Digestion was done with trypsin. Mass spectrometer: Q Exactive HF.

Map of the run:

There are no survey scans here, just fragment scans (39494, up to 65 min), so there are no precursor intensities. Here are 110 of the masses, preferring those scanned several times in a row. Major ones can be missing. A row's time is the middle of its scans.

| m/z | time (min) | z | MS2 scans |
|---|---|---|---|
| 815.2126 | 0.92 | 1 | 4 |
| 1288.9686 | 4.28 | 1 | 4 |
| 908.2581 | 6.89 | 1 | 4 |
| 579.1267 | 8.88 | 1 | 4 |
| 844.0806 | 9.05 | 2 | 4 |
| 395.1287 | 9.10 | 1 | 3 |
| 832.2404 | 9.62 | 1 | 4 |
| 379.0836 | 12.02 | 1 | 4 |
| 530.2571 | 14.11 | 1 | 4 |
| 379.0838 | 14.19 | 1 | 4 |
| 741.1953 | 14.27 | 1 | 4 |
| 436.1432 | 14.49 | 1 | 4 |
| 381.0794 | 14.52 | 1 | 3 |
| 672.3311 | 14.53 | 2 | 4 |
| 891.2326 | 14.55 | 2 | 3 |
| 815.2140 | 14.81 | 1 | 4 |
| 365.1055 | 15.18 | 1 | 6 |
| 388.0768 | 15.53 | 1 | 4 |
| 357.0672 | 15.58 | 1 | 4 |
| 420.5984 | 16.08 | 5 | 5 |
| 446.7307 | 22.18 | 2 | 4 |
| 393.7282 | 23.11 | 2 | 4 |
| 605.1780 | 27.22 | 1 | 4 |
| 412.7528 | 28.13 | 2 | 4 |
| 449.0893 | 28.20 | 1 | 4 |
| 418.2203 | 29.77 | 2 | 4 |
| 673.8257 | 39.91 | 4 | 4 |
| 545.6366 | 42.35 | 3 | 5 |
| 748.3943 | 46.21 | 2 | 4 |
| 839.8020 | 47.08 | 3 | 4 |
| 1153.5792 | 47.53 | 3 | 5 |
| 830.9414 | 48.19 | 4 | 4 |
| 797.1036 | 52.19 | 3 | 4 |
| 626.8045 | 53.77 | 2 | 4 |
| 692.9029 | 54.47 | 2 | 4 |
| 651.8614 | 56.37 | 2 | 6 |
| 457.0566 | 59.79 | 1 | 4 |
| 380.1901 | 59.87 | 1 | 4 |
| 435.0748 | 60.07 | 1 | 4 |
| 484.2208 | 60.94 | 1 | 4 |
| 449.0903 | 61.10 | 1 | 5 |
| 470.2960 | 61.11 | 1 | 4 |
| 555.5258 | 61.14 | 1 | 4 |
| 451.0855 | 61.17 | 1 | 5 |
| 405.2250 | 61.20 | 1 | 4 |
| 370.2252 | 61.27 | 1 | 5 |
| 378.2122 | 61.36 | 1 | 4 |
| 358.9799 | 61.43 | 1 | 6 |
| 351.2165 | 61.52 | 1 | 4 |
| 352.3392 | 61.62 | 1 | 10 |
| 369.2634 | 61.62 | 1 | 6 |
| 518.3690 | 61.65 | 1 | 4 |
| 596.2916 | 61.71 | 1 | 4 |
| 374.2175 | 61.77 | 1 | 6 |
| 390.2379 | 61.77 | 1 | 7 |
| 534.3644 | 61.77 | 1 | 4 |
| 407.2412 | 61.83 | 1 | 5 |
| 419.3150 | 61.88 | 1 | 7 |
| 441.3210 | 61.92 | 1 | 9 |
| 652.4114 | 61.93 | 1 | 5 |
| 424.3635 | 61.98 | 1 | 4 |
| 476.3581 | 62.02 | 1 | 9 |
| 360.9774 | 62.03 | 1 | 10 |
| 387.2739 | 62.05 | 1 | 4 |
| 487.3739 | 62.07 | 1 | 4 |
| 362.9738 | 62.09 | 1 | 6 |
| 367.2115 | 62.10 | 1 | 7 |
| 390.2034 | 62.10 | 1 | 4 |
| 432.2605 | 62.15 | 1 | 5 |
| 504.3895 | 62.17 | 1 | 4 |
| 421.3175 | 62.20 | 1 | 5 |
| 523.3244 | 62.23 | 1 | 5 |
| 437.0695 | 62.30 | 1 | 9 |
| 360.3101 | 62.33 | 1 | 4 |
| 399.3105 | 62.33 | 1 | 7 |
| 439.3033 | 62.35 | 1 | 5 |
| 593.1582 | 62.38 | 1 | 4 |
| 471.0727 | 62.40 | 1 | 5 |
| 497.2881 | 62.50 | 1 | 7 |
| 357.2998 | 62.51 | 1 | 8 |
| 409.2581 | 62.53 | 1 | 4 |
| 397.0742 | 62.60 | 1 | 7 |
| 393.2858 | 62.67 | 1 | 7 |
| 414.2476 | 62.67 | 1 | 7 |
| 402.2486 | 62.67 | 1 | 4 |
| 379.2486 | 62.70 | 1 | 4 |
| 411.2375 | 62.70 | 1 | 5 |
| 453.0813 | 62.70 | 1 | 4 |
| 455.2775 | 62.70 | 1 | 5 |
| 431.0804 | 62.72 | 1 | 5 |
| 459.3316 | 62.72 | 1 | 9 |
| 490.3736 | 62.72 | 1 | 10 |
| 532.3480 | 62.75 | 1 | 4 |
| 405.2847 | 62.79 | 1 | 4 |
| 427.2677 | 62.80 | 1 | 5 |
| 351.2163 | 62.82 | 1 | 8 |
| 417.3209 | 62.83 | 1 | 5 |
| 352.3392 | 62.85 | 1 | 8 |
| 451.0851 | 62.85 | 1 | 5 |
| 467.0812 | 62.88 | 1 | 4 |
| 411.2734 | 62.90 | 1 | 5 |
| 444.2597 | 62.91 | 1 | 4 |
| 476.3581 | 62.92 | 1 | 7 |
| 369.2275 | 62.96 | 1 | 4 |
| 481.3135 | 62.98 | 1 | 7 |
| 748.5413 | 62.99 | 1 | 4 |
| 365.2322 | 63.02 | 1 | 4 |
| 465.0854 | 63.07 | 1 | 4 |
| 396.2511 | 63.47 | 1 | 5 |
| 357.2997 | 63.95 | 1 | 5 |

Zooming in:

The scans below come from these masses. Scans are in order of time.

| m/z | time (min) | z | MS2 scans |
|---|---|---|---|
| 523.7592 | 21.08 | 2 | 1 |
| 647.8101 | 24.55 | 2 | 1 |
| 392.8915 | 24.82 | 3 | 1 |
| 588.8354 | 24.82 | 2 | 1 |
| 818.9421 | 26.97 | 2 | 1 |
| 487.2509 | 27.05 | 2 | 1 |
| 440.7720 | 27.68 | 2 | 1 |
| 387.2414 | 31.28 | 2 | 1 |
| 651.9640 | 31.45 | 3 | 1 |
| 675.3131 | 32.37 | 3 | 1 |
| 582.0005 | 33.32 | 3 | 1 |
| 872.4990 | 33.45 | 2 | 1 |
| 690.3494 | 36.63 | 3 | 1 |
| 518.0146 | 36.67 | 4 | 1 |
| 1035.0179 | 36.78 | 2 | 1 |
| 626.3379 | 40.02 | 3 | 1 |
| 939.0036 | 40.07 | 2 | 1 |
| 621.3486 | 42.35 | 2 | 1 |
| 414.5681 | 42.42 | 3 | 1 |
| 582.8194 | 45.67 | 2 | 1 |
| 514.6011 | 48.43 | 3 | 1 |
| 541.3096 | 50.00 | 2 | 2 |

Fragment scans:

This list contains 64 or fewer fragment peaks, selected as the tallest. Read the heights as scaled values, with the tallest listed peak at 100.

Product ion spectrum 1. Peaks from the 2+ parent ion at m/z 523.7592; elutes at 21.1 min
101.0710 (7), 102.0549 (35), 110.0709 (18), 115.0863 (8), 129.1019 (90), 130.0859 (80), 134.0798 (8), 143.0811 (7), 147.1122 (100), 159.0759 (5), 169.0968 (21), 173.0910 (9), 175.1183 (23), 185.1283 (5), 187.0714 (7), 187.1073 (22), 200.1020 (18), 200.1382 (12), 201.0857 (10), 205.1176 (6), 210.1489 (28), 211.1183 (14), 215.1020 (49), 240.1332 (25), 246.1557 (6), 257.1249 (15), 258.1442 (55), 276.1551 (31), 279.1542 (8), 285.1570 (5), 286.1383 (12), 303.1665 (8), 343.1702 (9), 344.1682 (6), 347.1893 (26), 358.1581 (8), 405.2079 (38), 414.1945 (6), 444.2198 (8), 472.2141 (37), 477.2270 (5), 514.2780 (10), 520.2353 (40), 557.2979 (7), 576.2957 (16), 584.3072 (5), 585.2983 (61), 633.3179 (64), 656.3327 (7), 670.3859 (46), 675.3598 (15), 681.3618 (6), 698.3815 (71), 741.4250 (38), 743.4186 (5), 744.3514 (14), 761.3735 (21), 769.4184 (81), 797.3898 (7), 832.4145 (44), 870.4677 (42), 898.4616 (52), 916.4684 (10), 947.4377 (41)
Rank 1: VDAQIDTER, 0.99
Labelled peaks:
  101.0710 Q immonium
  102.0549 E immonium
  175.1183 y1
  187.1073 a2
  215.1020 b2
  258.1442 a3
  286.1383 b3
  405.2079 y3
  414.1945 b4
  520.2353 y4
  633.3179 y5
  744.3514 y6-NH3
  761.3735 y6
  832.4145 y7
  947.4377 y8

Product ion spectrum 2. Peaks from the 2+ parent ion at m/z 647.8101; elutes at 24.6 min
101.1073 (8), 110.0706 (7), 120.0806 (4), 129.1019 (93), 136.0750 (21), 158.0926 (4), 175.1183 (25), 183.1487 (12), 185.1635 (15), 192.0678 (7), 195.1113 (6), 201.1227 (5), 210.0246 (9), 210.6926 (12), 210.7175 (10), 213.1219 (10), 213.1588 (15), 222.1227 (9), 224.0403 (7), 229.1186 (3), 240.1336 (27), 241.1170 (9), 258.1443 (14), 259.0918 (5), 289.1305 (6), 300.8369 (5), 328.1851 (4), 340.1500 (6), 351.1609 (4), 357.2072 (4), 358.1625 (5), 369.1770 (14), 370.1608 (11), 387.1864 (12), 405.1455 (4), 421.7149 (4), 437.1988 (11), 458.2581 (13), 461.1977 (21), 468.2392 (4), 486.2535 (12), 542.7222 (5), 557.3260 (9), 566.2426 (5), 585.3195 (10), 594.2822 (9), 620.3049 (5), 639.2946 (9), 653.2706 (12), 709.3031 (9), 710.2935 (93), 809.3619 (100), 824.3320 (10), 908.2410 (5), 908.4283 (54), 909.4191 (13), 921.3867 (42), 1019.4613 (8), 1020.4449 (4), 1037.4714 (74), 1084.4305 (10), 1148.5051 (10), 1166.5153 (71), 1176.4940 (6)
Rank 1: KEEVVGSEMMR, 0.99
Labelled peaks:
  101.1073 a1
  158.0926 y1-NH3
  175.1183 y1
  201.1227 EV-CO internal
  229.1186 EV internal
  240.1336 b2-H2O
  241.1170 b2-NH3
  258.1443 b2
  259.0918 EE internal
  289.1305 y2-NH3
  328.1851 EVV internal
  340.1500 EEV-H2O internal
  358.1625 EEV internal
  369.1770 b3-H2O
  370.1608 b3-NH3
  387.1864 b3
  405.1455 GSEM internal
  437.1988 y3
  458.2581 a4
  468.2392 b4-H2O
  486.2535 b4
  557.3260 a5
  566.2426 y4
  585.3195 b5
  639.2946 p-NH3^2
  653.2706 y5
  710.2935 y6
  809.3619 y7
  908.4283 y8
  1019.4613 y9-H2O
  1020.4449 y9-NH3
  1037.4714 y9
  1148.5051 y10-H2O
  1166.5153 y10

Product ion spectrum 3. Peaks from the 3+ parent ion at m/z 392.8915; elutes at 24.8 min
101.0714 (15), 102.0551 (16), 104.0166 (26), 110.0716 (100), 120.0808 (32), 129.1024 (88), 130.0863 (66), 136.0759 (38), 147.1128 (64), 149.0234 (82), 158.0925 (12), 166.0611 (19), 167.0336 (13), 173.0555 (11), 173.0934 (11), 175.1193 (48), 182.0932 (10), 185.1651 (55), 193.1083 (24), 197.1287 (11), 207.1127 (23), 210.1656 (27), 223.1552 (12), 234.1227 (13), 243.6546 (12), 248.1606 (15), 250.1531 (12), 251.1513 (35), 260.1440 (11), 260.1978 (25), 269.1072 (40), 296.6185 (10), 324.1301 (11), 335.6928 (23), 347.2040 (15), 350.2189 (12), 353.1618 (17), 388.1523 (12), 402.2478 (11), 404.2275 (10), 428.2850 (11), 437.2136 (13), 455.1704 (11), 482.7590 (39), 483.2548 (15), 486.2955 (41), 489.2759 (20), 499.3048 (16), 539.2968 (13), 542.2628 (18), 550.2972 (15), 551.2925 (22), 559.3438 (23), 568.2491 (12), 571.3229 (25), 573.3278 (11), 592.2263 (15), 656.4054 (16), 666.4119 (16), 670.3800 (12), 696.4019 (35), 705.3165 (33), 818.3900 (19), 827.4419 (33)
Rank 1: VLHMHGELLK, 0.98
Labelled peaks:
  102.0551 E immonium
  110.0716 H immonium
  129.1024 y1-H2O
  130.0863 y1-NH3
  147.1128 y1
  185.1651 a2
  260.1978 y2
  324.1301 HGE internal
  350.2189 b3
  437.2136 HGEL internal
  455.1704 MHGE internal
  482.7590 y8^2
  539.2968 y9^2
  559.3438 y5
  696.4019 y6
  827.4419 y7

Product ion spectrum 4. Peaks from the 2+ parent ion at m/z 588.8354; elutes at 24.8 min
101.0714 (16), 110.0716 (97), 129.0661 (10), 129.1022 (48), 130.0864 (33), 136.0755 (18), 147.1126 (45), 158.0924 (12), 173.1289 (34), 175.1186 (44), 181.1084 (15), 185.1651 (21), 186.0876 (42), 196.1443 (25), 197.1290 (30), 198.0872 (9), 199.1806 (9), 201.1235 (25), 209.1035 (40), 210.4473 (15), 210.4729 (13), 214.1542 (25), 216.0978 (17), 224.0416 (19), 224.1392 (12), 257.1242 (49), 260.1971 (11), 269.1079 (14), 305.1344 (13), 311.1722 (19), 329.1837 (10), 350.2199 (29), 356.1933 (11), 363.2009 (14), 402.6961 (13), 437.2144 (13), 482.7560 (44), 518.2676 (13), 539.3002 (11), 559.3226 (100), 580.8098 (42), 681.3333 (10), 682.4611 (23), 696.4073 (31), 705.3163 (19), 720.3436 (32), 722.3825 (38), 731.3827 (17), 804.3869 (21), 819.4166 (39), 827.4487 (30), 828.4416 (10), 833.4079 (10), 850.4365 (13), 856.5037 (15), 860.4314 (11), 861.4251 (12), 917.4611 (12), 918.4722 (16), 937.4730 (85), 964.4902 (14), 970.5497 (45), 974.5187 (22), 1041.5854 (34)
The same neutral mass as scan 3, at another charge and at about the same time. Recurring here: that scan's b3, y1, y2, y6, y7, y8^2 and y9^2.
Rank 1: VLHMHGELLK, 0.90
Labelled peaks:
  110.0716 H immonium
  129.1022 y1-H2O
  130.0864 y1-NH3
  147.1126 y1
  185.1651 a2
  260.1971 y2
  350.2199 b3
  402.6961 b7^2
  437.2144 HGEL internal
  482.7560 y8^2
  539.3002 y9^2
  696.4073 y6
  804.3869 b7
  827.4487 y7
  917.4611 b8

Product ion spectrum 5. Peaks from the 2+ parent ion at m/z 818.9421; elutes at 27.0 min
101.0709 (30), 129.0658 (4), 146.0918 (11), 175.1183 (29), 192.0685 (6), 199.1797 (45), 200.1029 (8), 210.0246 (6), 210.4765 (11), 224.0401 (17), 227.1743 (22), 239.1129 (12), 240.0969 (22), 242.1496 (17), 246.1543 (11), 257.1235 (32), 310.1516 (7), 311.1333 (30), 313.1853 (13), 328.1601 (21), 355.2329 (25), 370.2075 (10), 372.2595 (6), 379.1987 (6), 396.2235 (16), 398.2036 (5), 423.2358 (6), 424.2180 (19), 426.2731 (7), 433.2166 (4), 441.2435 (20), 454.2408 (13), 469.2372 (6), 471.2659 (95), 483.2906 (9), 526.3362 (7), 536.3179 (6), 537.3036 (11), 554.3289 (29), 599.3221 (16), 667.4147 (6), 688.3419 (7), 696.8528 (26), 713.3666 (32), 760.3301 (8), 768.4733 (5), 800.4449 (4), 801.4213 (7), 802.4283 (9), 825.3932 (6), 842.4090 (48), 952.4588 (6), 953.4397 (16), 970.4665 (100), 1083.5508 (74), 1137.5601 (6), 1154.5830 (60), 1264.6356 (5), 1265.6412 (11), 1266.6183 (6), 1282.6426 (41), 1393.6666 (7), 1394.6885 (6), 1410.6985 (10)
Rank 1: LIQQAIQENQPQAR, 0.99
Labelled peaks:
  101.0709 Q immonium
  175.1183 y1
  199.1797 a2
  200.1029 QA internal
  227.1743 b2
  242.1496 IQ internal
  246.1543 y2
  257.1235 QQ internal
  313.1853 QAI internal
  328.1601 QQA internal
  355.2329 b3
  370.2075 IQQ internal
  441.2435 IQQA internal
  454.2408 y4-NH3
  471.2659 y4
  483.2906 b4
  526.3362 a5
  536.3179 b5-H2O
  537.3036 b5-NH3
  554.3289 b5
  599.3221 y5
  667.4147 b6
  696.8528 y12-H2O^2
  713.3666 y6
  842.4090 y7
  952.4588 y8-H2O
  953.4397 y8-NH3
  970.4665 y8
  1083.5508 y9
  1137.5601 y10-NH3
  1154.5830 y10
  1264.6356 y11-H2O
  1282.6426 y11
  1393.6666 y12-NH3
  1410.6985 y12

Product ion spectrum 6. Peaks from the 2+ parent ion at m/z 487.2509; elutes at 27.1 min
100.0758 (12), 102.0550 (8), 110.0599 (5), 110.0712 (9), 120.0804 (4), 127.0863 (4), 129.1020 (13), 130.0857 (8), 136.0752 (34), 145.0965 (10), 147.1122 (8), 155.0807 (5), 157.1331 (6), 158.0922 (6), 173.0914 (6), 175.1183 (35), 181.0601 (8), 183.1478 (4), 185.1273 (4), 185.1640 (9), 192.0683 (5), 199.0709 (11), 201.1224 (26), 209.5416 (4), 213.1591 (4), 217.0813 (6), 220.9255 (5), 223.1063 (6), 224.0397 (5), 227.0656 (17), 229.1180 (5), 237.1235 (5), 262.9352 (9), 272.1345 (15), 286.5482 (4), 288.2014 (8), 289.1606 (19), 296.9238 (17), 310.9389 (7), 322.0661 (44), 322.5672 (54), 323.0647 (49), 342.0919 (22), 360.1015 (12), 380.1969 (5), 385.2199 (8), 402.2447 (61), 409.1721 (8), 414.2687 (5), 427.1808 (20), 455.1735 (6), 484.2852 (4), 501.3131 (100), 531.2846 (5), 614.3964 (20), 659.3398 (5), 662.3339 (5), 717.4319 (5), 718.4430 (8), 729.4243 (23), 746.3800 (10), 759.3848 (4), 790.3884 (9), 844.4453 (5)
Rank 1: EDDIVINR, 0.99
Labelled peaks:
  102.0550 a1
  158.0922 y1-NH3
  175.1183 y1
  185.1640 IV-CO internal
  201.1224 DI-CO internal
  213.1591 IV internal
  217.0813 a2
  227.0656 b2-H2O
  229.1180 DI internal
  272.1345 y2-NH3
  289.1606 y2
  342.0919 b3-H2O
  360.1015 b3
  385.2199 y3-NH3
  402.2447 y3
  455.1735 b4-H2O
  484.2852 y4-NH3
  501.3131 y4
  614.3964 y5
  729.4243 y6
  844.4453 y7

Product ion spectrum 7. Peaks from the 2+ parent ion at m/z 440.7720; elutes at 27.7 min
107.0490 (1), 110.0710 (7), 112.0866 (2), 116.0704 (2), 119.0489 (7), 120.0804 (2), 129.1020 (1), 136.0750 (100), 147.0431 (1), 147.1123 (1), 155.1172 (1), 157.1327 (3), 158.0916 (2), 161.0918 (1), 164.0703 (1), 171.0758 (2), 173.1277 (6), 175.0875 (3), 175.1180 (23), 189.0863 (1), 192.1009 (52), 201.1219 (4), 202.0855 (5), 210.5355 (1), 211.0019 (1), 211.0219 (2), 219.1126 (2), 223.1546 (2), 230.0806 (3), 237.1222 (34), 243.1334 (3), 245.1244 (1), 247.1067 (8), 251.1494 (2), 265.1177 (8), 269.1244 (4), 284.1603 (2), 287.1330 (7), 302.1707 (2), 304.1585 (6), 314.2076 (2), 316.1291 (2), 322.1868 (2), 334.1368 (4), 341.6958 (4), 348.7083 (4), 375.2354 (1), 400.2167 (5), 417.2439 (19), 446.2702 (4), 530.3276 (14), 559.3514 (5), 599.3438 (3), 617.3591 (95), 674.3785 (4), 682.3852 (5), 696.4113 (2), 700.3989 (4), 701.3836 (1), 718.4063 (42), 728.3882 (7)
Rank 1: AIHLALSR, 0.75 / something else, 0.25
Labelled peaks:
  110.0710 H immonium
  112.0866 R-NH3 immonium
  157.1327 a2
  158.0916 y1-NH3
  175.1180 y1
  245.1244 y2-NH3
  322.1868 b3
  348.7083 y6^2
  375.2354 y3
  446.2702 y4
  559.3514 y5
  696.4113 y6
Likely also present: YTSLIER [z=2] - b2 265.1177, y2 304.1585, y3 417.2439, y4 530.3276, y5 617.3591, y6 718.4063

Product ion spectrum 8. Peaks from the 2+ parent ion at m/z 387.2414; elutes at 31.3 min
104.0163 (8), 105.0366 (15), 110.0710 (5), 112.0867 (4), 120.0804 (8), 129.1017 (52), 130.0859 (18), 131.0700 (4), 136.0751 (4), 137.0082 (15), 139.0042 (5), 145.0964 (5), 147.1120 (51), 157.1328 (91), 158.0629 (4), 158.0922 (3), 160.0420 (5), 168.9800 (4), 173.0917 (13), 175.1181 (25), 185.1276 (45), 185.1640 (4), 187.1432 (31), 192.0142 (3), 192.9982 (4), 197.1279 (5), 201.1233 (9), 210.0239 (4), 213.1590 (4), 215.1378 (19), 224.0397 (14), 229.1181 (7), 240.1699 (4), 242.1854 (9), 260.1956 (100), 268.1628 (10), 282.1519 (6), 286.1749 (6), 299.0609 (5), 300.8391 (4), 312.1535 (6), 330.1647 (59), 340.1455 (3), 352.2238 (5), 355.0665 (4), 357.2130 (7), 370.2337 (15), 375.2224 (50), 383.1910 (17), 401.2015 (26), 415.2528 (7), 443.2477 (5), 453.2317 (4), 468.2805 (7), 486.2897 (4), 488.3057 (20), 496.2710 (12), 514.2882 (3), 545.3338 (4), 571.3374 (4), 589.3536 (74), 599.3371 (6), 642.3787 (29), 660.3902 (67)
Rank 1: LATIDLK, 0.65 / LATLDLK, 0.30
Labelled peaks under the best match:
  129.1017 y1-H2O
  130.0859 y1-NH3
  145.0964 AT-CO internal
  147.1120 y1
  157.1328 a2
  173.0917 AT internal
  185.1276 b2
  187.1432 TI-CO internal
  197.1279 TI-H2O internal
  201.1233 ID-CO internal
  215.1378 TI internal
  229.1181 ID internal
  242.1854 y2-H2O
  260.1956 y2
  268.1628 b3-H2O
  286.1749 b3
  312.1535 TID-H2O internal
  330.1647 TID internal
  357.2130 y3-H2O
  375.2224 y3
  401.2015 ATID internal
  443.2477 TIDL internal
  486.2897 a5
  488.3057 y4
  496.2710 b5-H2O
  514.2882 b5
  571.3374 y5-H2O
  589.3536 y5
  642.3787 y6-H2O
  660.3902 y6

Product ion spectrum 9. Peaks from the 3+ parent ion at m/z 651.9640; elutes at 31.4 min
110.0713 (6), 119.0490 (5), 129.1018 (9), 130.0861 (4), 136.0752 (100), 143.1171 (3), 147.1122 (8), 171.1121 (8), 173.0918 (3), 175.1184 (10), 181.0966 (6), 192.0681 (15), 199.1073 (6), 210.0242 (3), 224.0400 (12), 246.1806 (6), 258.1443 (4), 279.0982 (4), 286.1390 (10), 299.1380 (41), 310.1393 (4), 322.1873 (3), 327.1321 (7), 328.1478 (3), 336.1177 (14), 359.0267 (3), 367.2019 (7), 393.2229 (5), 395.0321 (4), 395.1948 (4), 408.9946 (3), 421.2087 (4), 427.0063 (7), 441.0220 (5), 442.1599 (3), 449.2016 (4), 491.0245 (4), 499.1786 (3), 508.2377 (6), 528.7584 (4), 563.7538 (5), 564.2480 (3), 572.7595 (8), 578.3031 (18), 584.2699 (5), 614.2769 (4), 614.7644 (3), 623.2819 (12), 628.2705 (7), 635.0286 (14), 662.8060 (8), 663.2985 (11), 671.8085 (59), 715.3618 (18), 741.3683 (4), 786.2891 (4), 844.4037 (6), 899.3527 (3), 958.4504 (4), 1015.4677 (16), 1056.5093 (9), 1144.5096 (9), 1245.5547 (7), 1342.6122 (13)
Rank 1: YYDGLPTEGNEHGQAFR, 0.99
Labelled peaks:
  110.0713 H immonium
  136.0752 Y immonium
  143.1171 GL-CO internal
  171.1121 GL internal
  175.1184 y1
  181.0966 PT-H2O internal
  199.1073 PT internal
  279.0982 YD internal
  286.1390 DGL internal
  299.1380 a2
  310.1393 PTE-H2O internal
  322.1873 y2
  327.1321 b2
  328.1478 PTE internal
  336.1177 YDG internal
  393.2229 y3
  442.1599 b3
  449.2016 YDGL internal
  499.1786 b4
  508.2377 y9^2
  563.7538 y10-H2O^2
  564.2480 y10-NH3^2
  572.7595 y10^2
  578.3031 y5
  614.2769 y11-H2O^2
  614.7644 y11-NH3^2
  623.2819 y11^2
  662.8060 y12-H2O^2
  663.2985 y12-NH3^2
  671.8085 y12^2
  715.3618 y6
  844.4037 y7
  958.4504 y8
  1015.4677 y9
  1144.5096 y10
  1245.5547 y11
  1342.6122 y12

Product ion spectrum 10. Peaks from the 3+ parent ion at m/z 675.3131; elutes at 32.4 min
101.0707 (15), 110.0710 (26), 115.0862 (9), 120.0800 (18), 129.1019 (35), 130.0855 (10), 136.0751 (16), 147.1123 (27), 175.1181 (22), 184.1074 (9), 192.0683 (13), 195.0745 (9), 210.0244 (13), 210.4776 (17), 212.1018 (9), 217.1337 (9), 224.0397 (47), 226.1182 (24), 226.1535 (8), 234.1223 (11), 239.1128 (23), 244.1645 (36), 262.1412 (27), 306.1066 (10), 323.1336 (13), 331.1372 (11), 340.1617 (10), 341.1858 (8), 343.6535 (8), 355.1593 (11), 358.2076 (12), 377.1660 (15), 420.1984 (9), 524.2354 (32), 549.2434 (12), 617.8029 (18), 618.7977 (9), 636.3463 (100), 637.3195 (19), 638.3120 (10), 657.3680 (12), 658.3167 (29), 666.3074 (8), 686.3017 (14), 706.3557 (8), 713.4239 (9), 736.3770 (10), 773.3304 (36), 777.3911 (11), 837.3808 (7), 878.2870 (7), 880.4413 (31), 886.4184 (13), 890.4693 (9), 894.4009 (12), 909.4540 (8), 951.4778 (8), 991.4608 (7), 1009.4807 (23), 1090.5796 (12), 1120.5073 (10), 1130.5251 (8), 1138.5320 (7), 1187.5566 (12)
Rank 1: THNNQELGPFISHEMNR, 0.45 / THQNQDLGPFISHEMNR, 0.40
Labelled peaks under the best match:
  101.0707 Q immonium
  110.0710 H immonium
  120.0800 F immonium
  175.1181 y1
  239.1128 b2
  343.6535 y5^2
  420.1984 y3
  549.2434 y4
  686.3017 y5
  773.3304 y6
  837.3808 b7
  886.4184 y7
  894.4009 b8
  991.4608 b9
  1120.5073 b10-H2O
  1130.5251 y9
  1138.5320 b10
  1187.5566 y10

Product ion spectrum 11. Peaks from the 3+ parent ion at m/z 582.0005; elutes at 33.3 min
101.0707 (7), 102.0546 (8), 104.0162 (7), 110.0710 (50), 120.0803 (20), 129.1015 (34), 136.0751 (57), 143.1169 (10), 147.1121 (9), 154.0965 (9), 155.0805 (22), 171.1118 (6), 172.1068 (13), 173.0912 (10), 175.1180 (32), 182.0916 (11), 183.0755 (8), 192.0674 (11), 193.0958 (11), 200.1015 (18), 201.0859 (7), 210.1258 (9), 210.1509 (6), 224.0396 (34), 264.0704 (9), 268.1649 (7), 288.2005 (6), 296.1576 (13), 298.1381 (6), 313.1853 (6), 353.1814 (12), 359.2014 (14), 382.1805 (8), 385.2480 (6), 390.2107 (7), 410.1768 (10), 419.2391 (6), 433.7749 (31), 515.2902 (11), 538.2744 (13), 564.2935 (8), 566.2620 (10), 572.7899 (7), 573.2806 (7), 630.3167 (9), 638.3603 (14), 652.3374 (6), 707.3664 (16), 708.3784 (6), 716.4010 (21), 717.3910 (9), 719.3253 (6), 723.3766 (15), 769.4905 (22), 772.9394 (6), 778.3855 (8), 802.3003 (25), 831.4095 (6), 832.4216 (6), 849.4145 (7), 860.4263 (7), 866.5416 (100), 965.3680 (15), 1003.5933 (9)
Rank 1: QAIGVSNAHPPLVVVSR, 0.90
Labelled peaks:
  101.0707 a1
  110.0710 H immonium
  143.1169 IG-CO internal
  171.1118 IG internal
  172.1068 a2
  175.1180 y1
  182.0916 b2-H2O
  183.0755 b2-NH3
  200.1015 b2
  296.1576 b3-NH3
  313.1853 b3
  353.1814 b4-NH3
  385.2480 y7^2
  410.1768 SNAH internal
  433.7749 y8^2
  638.3603 y12^2
  652.3374 b7-H2O
  716.4010 y14^2
  723.3766 b8-H2O
  769.4905 y7
  772.9394 y15^2
  860.4263 b9-H2O
  866.5416 y8
  1003.5933 y9

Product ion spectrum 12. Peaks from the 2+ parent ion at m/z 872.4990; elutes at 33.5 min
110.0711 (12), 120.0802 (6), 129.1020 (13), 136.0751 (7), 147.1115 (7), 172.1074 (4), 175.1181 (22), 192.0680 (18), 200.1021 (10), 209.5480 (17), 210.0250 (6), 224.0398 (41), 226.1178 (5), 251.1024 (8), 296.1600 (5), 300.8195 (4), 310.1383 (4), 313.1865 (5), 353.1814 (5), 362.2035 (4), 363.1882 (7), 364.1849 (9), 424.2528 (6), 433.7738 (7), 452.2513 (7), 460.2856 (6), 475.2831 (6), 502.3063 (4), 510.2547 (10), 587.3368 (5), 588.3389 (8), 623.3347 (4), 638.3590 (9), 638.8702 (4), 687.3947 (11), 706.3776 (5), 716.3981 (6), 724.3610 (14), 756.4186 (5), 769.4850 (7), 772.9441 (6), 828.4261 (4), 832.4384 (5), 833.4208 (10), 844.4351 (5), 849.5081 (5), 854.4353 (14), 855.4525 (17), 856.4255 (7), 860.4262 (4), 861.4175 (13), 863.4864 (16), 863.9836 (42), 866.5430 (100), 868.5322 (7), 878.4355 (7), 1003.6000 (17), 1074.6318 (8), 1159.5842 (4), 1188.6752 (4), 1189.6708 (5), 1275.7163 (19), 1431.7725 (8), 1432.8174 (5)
The same neutral mass as scan 11, in a different charge state and at about the same time. Recurring here: that scan's y1, y7, y8, y8^2, y9, y12^2, y14^2 and y15^2.
Rank 1: QAIGVSNAHPPLVVVSR, 0.99
Labelled peaks:
  110.0711 H immonium
  172.1074 a2
  175.1181 y1
  200.1021 b2
  296.1600 b3-NH3
  313.1865 b3
  353.1814 b4-NH3
  433.7738 y8^2
  452.2513 b5-NH3
  460.2856 y4
  502.3063 y9^2
  638.3590 y12^2
  716.3981 y14^2
  724.3610 b8-NH3
  769.4850 y7
  772.9441 y15^2
  849.5081 y8-NH3
  860.4262 b9-H2O
  861.4175 b9-NH3
  863.4864 p-H2O^2
  863.9836 p-NH3^2
  866.5430 y8
  878.4355 b9
  1003.6000 y9
  1074.6318 y10
  1188.6752 y11
  1189.6708 y11 iso1
  1275.7163 y12

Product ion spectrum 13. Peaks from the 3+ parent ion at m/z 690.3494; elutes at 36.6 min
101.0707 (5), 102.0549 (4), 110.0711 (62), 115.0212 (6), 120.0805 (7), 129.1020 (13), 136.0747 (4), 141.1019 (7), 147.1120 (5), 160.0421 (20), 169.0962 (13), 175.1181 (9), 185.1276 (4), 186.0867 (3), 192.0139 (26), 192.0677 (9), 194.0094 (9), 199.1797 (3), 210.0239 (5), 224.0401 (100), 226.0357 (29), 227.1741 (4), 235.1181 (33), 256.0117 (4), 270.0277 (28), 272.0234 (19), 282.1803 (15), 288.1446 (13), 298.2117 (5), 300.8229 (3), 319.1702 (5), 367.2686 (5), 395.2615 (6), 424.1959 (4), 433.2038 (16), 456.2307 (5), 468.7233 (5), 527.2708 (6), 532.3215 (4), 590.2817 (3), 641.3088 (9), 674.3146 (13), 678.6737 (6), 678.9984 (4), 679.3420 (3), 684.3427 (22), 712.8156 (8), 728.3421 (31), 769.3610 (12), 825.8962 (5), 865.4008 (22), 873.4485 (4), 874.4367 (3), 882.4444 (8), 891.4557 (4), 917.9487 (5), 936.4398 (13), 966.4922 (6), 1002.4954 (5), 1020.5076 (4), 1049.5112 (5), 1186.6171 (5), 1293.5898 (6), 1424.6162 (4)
Rank 1: HPALILMDELAHSNAHGSR, 0.99
Labelled peaks:
  102.0549 E immonium
  110.0711 H immonium
  141.1019 PA-CO internal
  169.0962 PA internal
  175.1181 y1
  185.1276 AL internal
  186.0867 NA internal
  199.1797 LI-CO internal
  227.1741 LI internal
  235.1181 b2
  282.1803 PAL internal
  288.1446 b3-H2O
  298.2117 ALI internal
  319.1702 y3
  395.2615 PALI internal
  424.1959 y8-H2O^2
  433.2038 y8^2
  456.2307 y4
  468.7233 y9^2
  527.2708 y5
  532.3215 b5
  641.3088 y6
  684.3427 p-H2O^3
  712.8156 y13^2
  728.3421 y7
  769.3610 y14^2
  825.8962 y15^2
  865.4008 y8
  873.4485 b8-H2O
  882.4444 y16^2
  917.9487 y17^2
  936.4398 y9
  966.4922 y18^2
  1002.4954 b9-H2O
  1020.5076 b9
  1049.5112 y10
  1186.6171 b11-H2O
  1293.5898 y12
  1424.6162 y13

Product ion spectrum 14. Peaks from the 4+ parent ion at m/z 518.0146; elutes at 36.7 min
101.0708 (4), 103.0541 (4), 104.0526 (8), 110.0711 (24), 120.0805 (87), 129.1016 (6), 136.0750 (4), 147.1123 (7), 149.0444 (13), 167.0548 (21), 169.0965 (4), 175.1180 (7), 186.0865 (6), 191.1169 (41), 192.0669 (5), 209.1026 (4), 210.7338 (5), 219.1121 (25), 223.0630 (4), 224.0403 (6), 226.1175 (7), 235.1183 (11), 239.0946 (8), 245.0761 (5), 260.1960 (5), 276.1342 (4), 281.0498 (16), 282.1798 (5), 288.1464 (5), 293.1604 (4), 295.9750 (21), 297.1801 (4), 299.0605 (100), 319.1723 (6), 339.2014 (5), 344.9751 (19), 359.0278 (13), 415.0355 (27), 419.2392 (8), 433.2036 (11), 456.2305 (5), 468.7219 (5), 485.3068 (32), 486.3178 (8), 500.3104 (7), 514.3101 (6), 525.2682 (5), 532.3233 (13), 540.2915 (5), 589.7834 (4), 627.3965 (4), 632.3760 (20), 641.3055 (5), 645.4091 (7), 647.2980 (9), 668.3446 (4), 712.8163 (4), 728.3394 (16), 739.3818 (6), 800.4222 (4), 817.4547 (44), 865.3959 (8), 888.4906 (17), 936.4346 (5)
The same neutral mass as scan 13, at another charge and at about the same time. The peaks in common include scan 13's y4, y6, y7, y8, y8^2, y9, y9^2 and y13^2.
Rank 1: HPALILMDELAHSNAHGSR, 0.99
Labelled peaks:
  104.0526 M immonium
  110.0711 H immonium
  175.1180 y1
  235.1183 b2
  282.1798 PAL internal
  288.1464 b3-H2O
  319.1723 y3
  419.2392 b4
  433.2036 y8^2
  456.2305 y4
  468.7219 y9^2
  514.3101 b5-H2O
  525.2682 y10^2
  532.3233 b5
  589.7834 y11^2
  627.3965 b6-H2O
  641.3055 y6
  645.4091 b6
  647.2980 y12^2
  712.8163 y13^2
  728.3394 y7
  865.3959 y8
  936.4346 y9
Likely also present: FAGQFPQLK [z=2] - y1 147.1123, b2 219.1121, y2 260.1960, b3 276.1342, y4 485.3068, y5 632.3760, y7 817.4547, y8 888.4906

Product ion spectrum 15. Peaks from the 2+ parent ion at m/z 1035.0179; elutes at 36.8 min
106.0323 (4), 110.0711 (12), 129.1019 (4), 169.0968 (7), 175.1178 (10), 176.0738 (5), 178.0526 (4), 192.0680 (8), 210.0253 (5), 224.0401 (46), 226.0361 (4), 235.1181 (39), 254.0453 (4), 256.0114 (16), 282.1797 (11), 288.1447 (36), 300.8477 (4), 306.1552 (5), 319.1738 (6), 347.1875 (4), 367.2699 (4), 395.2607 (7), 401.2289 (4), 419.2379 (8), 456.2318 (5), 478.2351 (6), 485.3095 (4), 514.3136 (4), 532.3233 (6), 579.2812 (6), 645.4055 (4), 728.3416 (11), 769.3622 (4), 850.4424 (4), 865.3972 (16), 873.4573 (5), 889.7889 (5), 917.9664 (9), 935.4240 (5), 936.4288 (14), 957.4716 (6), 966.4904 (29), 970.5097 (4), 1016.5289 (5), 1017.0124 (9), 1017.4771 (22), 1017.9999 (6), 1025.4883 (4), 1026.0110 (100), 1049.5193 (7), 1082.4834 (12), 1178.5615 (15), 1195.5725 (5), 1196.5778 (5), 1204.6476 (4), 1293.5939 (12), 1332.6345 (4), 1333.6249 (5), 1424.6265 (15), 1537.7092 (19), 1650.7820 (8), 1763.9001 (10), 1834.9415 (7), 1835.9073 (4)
Same neutral mass as scan 13, in a different charge state and at about the same time. Shared peaks include that scan's y8, y9, y10, y12, y13, y14^2, y17^2 and y18^2.
Rank 1: HPALILMDELAHSNAHGSR, 0.99
Labelled peaks:
  110.0711 H immonium
  169.0968 PA internal
  175.1178 y1
  235.1181 b2
  282.1797 PAL internal
  288.1447 b3-H2O
  306.1552 b3
  319.1738 y3
  401.2289 b4-H2O
  419.2379 b4
  456.2318 y4
  514.3136 b5-H2O
  532.3233 b5
  645.4055 b6
  728.3416 y7
  769.3622 y14^2
  865.3972 y8
  873.4573 b8-H2O
  917.9664 y17^2
  936.4288 y9
  957.4716 y18-H2O^2
  966.4904 y18^2
  1026.0110 p-H2O^2
  1049.5193 y10
  1178.5615 y11
  1204.6476 b11
  1293.5939 y12
  1424.6265 y13
  1537.7092 y14
  1650.7820 y15
  1763.9001 y16
  1834.9415 y17

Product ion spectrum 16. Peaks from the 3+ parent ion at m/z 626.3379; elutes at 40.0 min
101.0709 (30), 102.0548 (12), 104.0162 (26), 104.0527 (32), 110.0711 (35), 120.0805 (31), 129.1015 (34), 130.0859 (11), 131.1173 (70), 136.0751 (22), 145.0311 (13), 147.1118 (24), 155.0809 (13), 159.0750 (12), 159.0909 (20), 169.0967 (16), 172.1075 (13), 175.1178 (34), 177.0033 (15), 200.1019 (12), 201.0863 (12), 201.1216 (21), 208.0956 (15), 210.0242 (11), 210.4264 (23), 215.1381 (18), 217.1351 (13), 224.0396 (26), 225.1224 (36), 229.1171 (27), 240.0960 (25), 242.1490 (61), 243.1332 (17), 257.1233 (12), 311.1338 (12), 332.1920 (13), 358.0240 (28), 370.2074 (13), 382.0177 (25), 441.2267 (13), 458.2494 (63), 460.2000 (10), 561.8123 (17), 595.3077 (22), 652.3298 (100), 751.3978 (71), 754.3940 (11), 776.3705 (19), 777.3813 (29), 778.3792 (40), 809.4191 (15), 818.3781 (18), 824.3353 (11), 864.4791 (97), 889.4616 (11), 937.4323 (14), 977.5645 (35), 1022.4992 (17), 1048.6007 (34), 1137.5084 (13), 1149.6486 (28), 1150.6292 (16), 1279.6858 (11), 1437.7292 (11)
Rank 1: LQQASAETAILVGHPWR, 0.99
Labelled peaks:
  101.0709 Q immonium
  102.0548 E immonium
  110.0711 H immonium
  159.0750 AS internal
  159.0909 W immonium
  172.1075 QA-CO internal
  175.1178 y1
  200.1019 QA internal
  201.0863 AE internal
  225.1224 b2-NH3
  242.1490 b2
  257.1233 QQ internal
  370.2074 b3
  441.2267 y3-NH3
  458.2494 y3
  595.3077 y4
  652.3298 y5
  751.3978 y6
  809.4191 y15-H2O^2
  864.4791 y7
  977.5645 y8
  1048.6007 y9
  1149.6486 y10

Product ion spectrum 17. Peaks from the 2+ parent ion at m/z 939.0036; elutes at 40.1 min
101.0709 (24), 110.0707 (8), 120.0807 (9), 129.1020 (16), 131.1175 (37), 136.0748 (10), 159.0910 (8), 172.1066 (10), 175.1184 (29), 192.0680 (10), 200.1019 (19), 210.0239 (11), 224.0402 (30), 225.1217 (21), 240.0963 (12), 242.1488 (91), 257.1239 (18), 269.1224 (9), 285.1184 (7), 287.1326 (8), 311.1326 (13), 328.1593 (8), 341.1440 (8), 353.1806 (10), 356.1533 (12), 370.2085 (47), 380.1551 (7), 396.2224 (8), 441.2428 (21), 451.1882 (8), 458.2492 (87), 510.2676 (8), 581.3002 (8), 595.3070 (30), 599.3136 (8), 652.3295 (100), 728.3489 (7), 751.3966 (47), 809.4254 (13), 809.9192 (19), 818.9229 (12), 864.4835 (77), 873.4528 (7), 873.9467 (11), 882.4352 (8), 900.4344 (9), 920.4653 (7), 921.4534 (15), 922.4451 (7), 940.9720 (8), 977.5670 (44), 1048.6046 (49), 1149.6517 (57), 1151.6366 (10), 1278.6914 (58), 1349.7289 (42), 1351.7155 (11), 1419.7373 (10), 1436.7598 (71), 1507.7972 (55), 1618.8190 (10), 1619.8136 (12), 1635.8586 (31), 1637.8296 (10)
The same neutral mass as scan 16, in a different charge state and at about the same time. The peaks in common include that scan's y3, y4, y5, y6, y7, y8, y9 and y10.
Rank 1: LQQASAETAILVGHPWR, 0.99
Labelled peaks:
  101.0709 Q immonium
  110.0707 H immonium
  159.0910 W immonium
  172.1066 QA-CO internal
  175.1184 y1
  200.1019 QA internal
  225.1217 b2-NH3
  242.1488 b2
  257.1239 QQ internal
  269.1224 QAS-H2O internal
  287.1326 QAS internal
  328.1593 QQA internal
  353.1806 b3-NH3
  370.2085 b3
  441.2428 b4
  458.2492 y3
  510.2676 b5-H2O
  581.3002 b6-H2O
  595.3070 y4
  599.3136 b6
  652.3295 y5
  728.3489 b7
  751.3966 y6
  809.4254 y15-H2O^2
  809.9192 y15-NH3^2
  864.4835 y7
  873.4528 y16-H2O^2
  873.9467 y16-NH3^2
  882.4352 b9-H2O
  900.4344 b9
  977.5670 y8
  1048.6046 y9
  1149.6517 y10
  1278.6914 y11
  1349.7289 y12
  1436.7598 y13
  1507.7972 y14
  1618.8190 y15-NH3
  1619.8136 y15-NH3 iso1
  1635.8586 y15

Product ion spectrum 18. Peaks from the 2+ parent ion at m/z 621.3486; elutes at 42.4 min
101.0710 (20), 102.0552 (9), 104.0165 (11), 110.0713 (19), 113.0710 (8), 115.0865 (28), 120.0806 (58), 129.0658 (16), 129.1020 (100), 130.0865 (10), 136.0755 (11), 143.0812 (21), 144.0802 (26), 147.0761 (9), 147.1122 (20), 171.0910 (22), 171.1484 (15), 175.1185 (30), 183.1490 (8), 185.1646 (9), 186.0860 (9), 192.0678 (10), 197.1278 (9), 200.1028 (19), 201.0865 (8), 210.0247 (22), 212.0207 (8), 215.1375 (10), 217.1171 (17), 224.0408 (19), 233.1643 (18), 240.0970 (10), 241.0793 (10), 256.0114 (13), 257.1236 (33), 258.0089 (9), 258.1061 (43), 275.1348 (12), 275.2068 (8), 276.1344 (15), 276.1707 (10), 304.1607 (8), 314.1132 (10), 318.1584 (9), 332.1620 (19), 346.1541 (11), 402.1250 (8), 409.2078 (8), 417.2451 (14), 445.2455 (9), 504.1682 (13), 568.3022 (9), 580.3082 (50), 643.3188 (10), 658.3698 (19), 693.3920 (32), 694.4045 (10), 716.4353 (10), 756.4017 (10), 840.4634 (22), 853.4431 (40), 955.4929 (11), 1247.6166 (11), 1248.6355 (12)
Rank 1: LFKPYALFDK, 0.90
Labelled peaks:
  120.0806 F immonium
  129.1020 y1-H2O
  130.0865 y1-NH3
  136.0755 Y immonium
  147.1122 y1
  233.1643 a2
  409.2078 y3
  417.2451 b7^2
  853.4431 y7
Likely also present: DGNDFIYIER [z=2] - y1 175.1185, y2 304.1607, b4 402.1250, y4 580.3082, y5 693.3920, y6 840.4634

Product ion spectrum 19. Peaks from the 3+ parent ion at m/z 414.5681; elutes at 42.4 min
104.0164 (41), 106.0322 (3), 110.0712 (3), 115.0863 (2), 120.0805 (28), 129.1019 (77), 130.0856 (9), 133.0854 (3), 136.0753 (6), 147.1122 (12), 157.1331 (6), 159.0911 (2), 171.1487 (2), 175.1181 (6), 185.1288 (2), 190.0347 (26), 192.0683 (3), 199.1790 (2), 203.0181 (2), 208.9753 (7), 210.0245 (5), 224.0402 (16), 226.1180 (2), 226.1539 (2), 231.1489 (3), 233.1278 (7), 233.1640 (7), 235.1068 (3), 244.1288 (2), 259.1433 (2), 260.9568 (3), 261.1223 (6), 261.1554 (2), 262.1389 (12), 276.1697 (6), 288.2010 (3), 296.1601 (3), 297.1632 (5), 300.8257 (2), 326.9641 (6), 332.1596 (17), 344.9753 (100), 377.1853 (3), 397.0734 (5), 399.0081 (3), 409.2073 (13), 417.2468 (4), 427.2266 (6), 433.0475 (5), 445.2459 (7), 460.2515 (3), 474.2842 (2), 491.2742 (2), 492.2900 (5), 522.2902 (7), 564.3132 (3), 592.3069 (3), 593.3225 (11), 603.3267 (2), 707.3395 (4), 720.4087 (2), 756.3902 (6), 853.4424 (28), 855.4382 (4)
The same neutral mass as scan 18, at another charge and at about the same time. Shared peaks include that scan's b7^2, y1, y3 and y7.
Rank 1: LFKPYALFDK, 0.99
Labelled peaks:
  120.0805 F immonium
  129.1019 y1-H2O
  130.0856 y1-NH3
  136.0753 Y immonium
  147.1122 y1
  233.1640 a2
  244.1288 y2-H2O
  261.1554 b2
  262.1389 y2
  297.1632 y5^2
  332.1596 PYA internal
  409.2073 y3
  417.2468 b7^2
  427.2266 y7^2
  445.2459 PYAL internal
  460.2515 KPYA internal
  491.2742 y8^2
  522.2902 y4
  592.3069 PYALF internal
  593.3225 y5
  707.3395 PYALFD internal
  720.4087 b6
  756.3902 y6
  853.4424 y7

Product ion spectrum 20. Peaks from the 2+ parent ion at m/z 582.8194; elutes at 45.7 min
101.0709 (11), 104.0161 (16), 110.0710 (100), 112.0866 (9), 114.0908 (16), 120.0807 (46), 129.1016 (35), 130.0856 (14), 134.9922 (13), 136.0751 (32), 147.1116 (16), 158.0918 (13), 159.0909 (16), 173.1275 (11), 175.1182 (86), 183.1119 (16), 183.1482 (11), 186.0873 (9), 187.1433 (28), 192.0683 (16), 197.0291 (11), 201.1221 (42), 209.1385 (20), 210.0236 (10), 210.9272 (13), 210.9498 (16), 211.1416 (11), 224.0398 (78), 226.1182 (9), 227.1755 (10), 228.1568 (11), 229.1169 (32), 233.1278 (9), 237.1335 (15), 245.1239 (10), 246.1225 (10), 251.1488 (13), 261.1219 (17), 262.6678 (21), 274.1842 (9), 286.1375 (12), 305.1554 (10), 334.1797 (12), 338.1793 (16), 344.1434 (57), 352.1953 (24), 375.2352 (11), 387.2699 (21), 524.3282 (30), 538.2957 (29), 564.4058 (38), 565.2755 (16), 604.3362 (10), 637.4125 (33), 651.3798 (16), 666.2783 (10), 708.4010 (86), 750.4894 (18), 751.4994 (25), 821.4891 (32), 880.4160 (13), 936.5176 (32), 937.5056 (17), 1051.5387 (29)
Rank 1: LDDLGLYLSR, 0.99
Labelled peaks:
  112.0866 R-NH3 immonium
  136.0751 Y immonium
  158.0918 y1-NH3
  175.1182 y1
  201.1221 a2
  229.1169 b2
  245.1239 y2-NH3
  286.1375 DLG internal
  344.1434 b3
  375.2352 y3
  538.2957 y4
  651.3798 y5
  708.4010 y6
  821.4891 y7
  936.5176 y8
  1051.5387 y9

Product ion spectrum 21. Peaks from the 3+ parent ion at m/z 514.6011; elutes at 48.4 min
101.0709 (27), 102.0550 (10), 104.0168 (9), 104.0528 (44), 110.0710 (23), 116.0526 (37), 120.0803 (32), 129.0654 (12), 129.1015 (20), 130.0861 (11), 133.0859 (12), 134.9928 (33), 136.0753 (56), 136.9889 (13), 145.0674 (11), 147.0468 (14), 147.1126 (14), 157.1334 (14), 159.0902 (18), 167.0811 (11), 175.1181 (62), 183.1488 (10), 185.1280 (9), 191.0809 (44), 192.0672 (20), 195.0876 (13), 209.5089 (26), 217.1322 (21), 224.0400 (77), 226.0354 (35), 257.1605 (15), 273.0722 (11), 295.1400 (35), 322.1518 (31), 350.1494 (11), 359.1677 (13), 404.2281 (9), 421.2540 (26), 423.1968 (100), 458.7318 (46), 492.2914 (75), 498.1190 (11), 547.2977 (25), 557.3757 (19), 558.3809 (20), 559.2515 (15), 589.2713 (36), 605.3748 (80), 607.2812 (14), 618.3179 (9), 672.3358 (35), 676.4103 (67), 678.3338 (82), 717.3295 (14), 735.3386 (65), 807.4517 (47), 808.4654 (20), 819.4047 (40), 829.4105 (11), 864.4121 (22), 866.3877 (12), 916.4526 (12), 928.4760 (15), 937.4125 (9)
Rank 1: HGLDPSQMALAFVR, 0.99
Labelled peaks:
  101.0709 Q immonium
  104.0528 M immonium
  110.0710 H immonium
  120.0803 F immonium
  157.1334 AL-CO internal
  175.1181 y1
  185.1280 AL internal
  195.0876 b2
  257.1605 y2-NH3
  295.1400 b6-H2O^2
  359.1677 b7-H2O^2
  404.2281 y7^2
  421.2540 y3
  423.1968 b4
  492.2914 y4
  589.2713 b6-H2O
  605.3748 y5
  607.2812 b6
  676.4103 y6
  717.3295 b7-H2O
  735.3386 b7
  807.4517 y7
  937.4125 b9

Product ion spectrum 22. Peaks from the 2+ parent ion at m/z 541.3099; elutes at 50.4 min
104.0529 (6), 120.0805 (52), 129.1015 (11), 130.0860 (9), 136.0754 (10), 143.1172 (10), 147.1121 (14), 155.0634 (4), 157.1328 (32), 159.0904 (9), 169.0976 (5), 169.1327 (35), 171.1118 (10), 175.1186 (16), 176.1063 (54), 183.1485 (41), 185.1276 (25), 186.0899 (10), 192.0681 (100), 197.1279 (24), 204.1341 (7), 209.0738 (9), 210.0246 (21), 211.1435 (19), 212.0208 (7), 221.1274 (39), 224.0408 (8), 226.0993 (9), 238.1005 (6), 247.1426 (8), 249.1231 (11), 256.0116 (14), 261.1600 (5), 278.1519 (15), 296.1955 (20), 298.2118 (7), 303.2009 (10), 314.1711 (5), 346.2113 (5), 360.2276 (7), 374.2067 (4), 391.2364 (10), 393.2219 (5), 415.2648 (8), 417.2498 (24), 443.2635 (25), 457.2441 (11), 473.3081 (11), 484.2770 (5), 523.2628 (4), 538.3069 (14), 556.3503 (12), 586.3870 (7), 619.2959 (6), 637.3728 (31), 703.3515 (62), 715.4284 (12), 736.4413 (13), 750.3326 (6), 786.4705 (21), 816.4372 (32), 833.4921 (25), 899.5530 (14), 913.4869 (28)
Rank 1: FTPVVFIMK, 0.99
Labelled peaks:
  104.0529 M immonium
  120.0805 F immonium
  129.1015 y1-H2O
  130.0860 y1-NH3
  147.1121 y1
  221.1274 a2
  249.1231 b2
  278.1519 y2
  296.1955 PVV internal
  346.2113 VVF internal
  360.2276 VFI internal
  374.2067 y3-NH3
  391.2364 y3
  417.2498 y7^2
  443.2635 PVVF internal
  538.3069 y4
  556.3503 PVVFI internal
  637.3728 y5
  736.4413 y6
  833.4921 y7
Likely also present: VAPLYFAFR [z=2] - b2 171.1118, y1 175.1186, y3 393.2219, y5 703.3515, y6 816.4372, y7 913.4869

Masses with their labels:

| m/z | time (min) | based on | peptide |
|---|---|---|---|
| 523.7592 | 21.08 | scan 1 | VDAQIDTER |
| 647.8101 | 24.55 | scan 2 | KEEVVGSEMMR |
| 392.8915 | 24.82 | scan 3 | VLHMHGELLK |
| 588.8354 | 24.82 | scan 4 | VLHMHGELLK |
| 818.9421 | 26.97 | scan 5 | LIQQAIQENQPQAR |
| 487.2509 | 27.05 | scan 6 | EDDIVINR |
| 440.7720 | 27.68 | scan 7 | AIHLALSR (uncertain) |
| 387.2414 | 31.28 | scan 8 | LATIDLK (I or L uncertain) |
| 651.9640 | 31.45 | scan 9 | YYDGLPTEGNEHGQAFR |
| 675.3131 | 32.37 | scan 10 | THNNQELGPFISHEMNR (only a guess) |
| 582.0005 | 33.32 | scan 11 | QAIGVSNAHPPLVVVSR |
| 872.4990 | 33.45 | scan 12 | QAIGVSNAHPPLVVVSR |
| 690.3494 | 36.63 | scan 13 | HPALILMDELAHSNAHGSR |
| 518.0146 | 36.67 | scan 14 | HPALILMDELAHSNAHGSR |
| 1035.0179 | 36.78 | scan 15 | HPALILMDELAHSNAHGSR |
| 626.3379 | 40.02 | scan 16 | LQQASAETAILVGHPWR |
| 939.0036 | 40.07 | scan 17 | LQQASAETAILVGHPWR |
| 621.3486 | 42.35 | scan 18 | LFKPYALFDK |
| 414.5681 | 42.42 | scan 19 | LFKPYALFDK |
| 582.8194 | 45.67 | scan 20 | LDDLGLYLSR |
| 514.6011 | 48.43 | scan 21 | HGLDPSQMALAFVR |
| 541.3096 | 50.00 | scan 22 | FTPVVFIMK |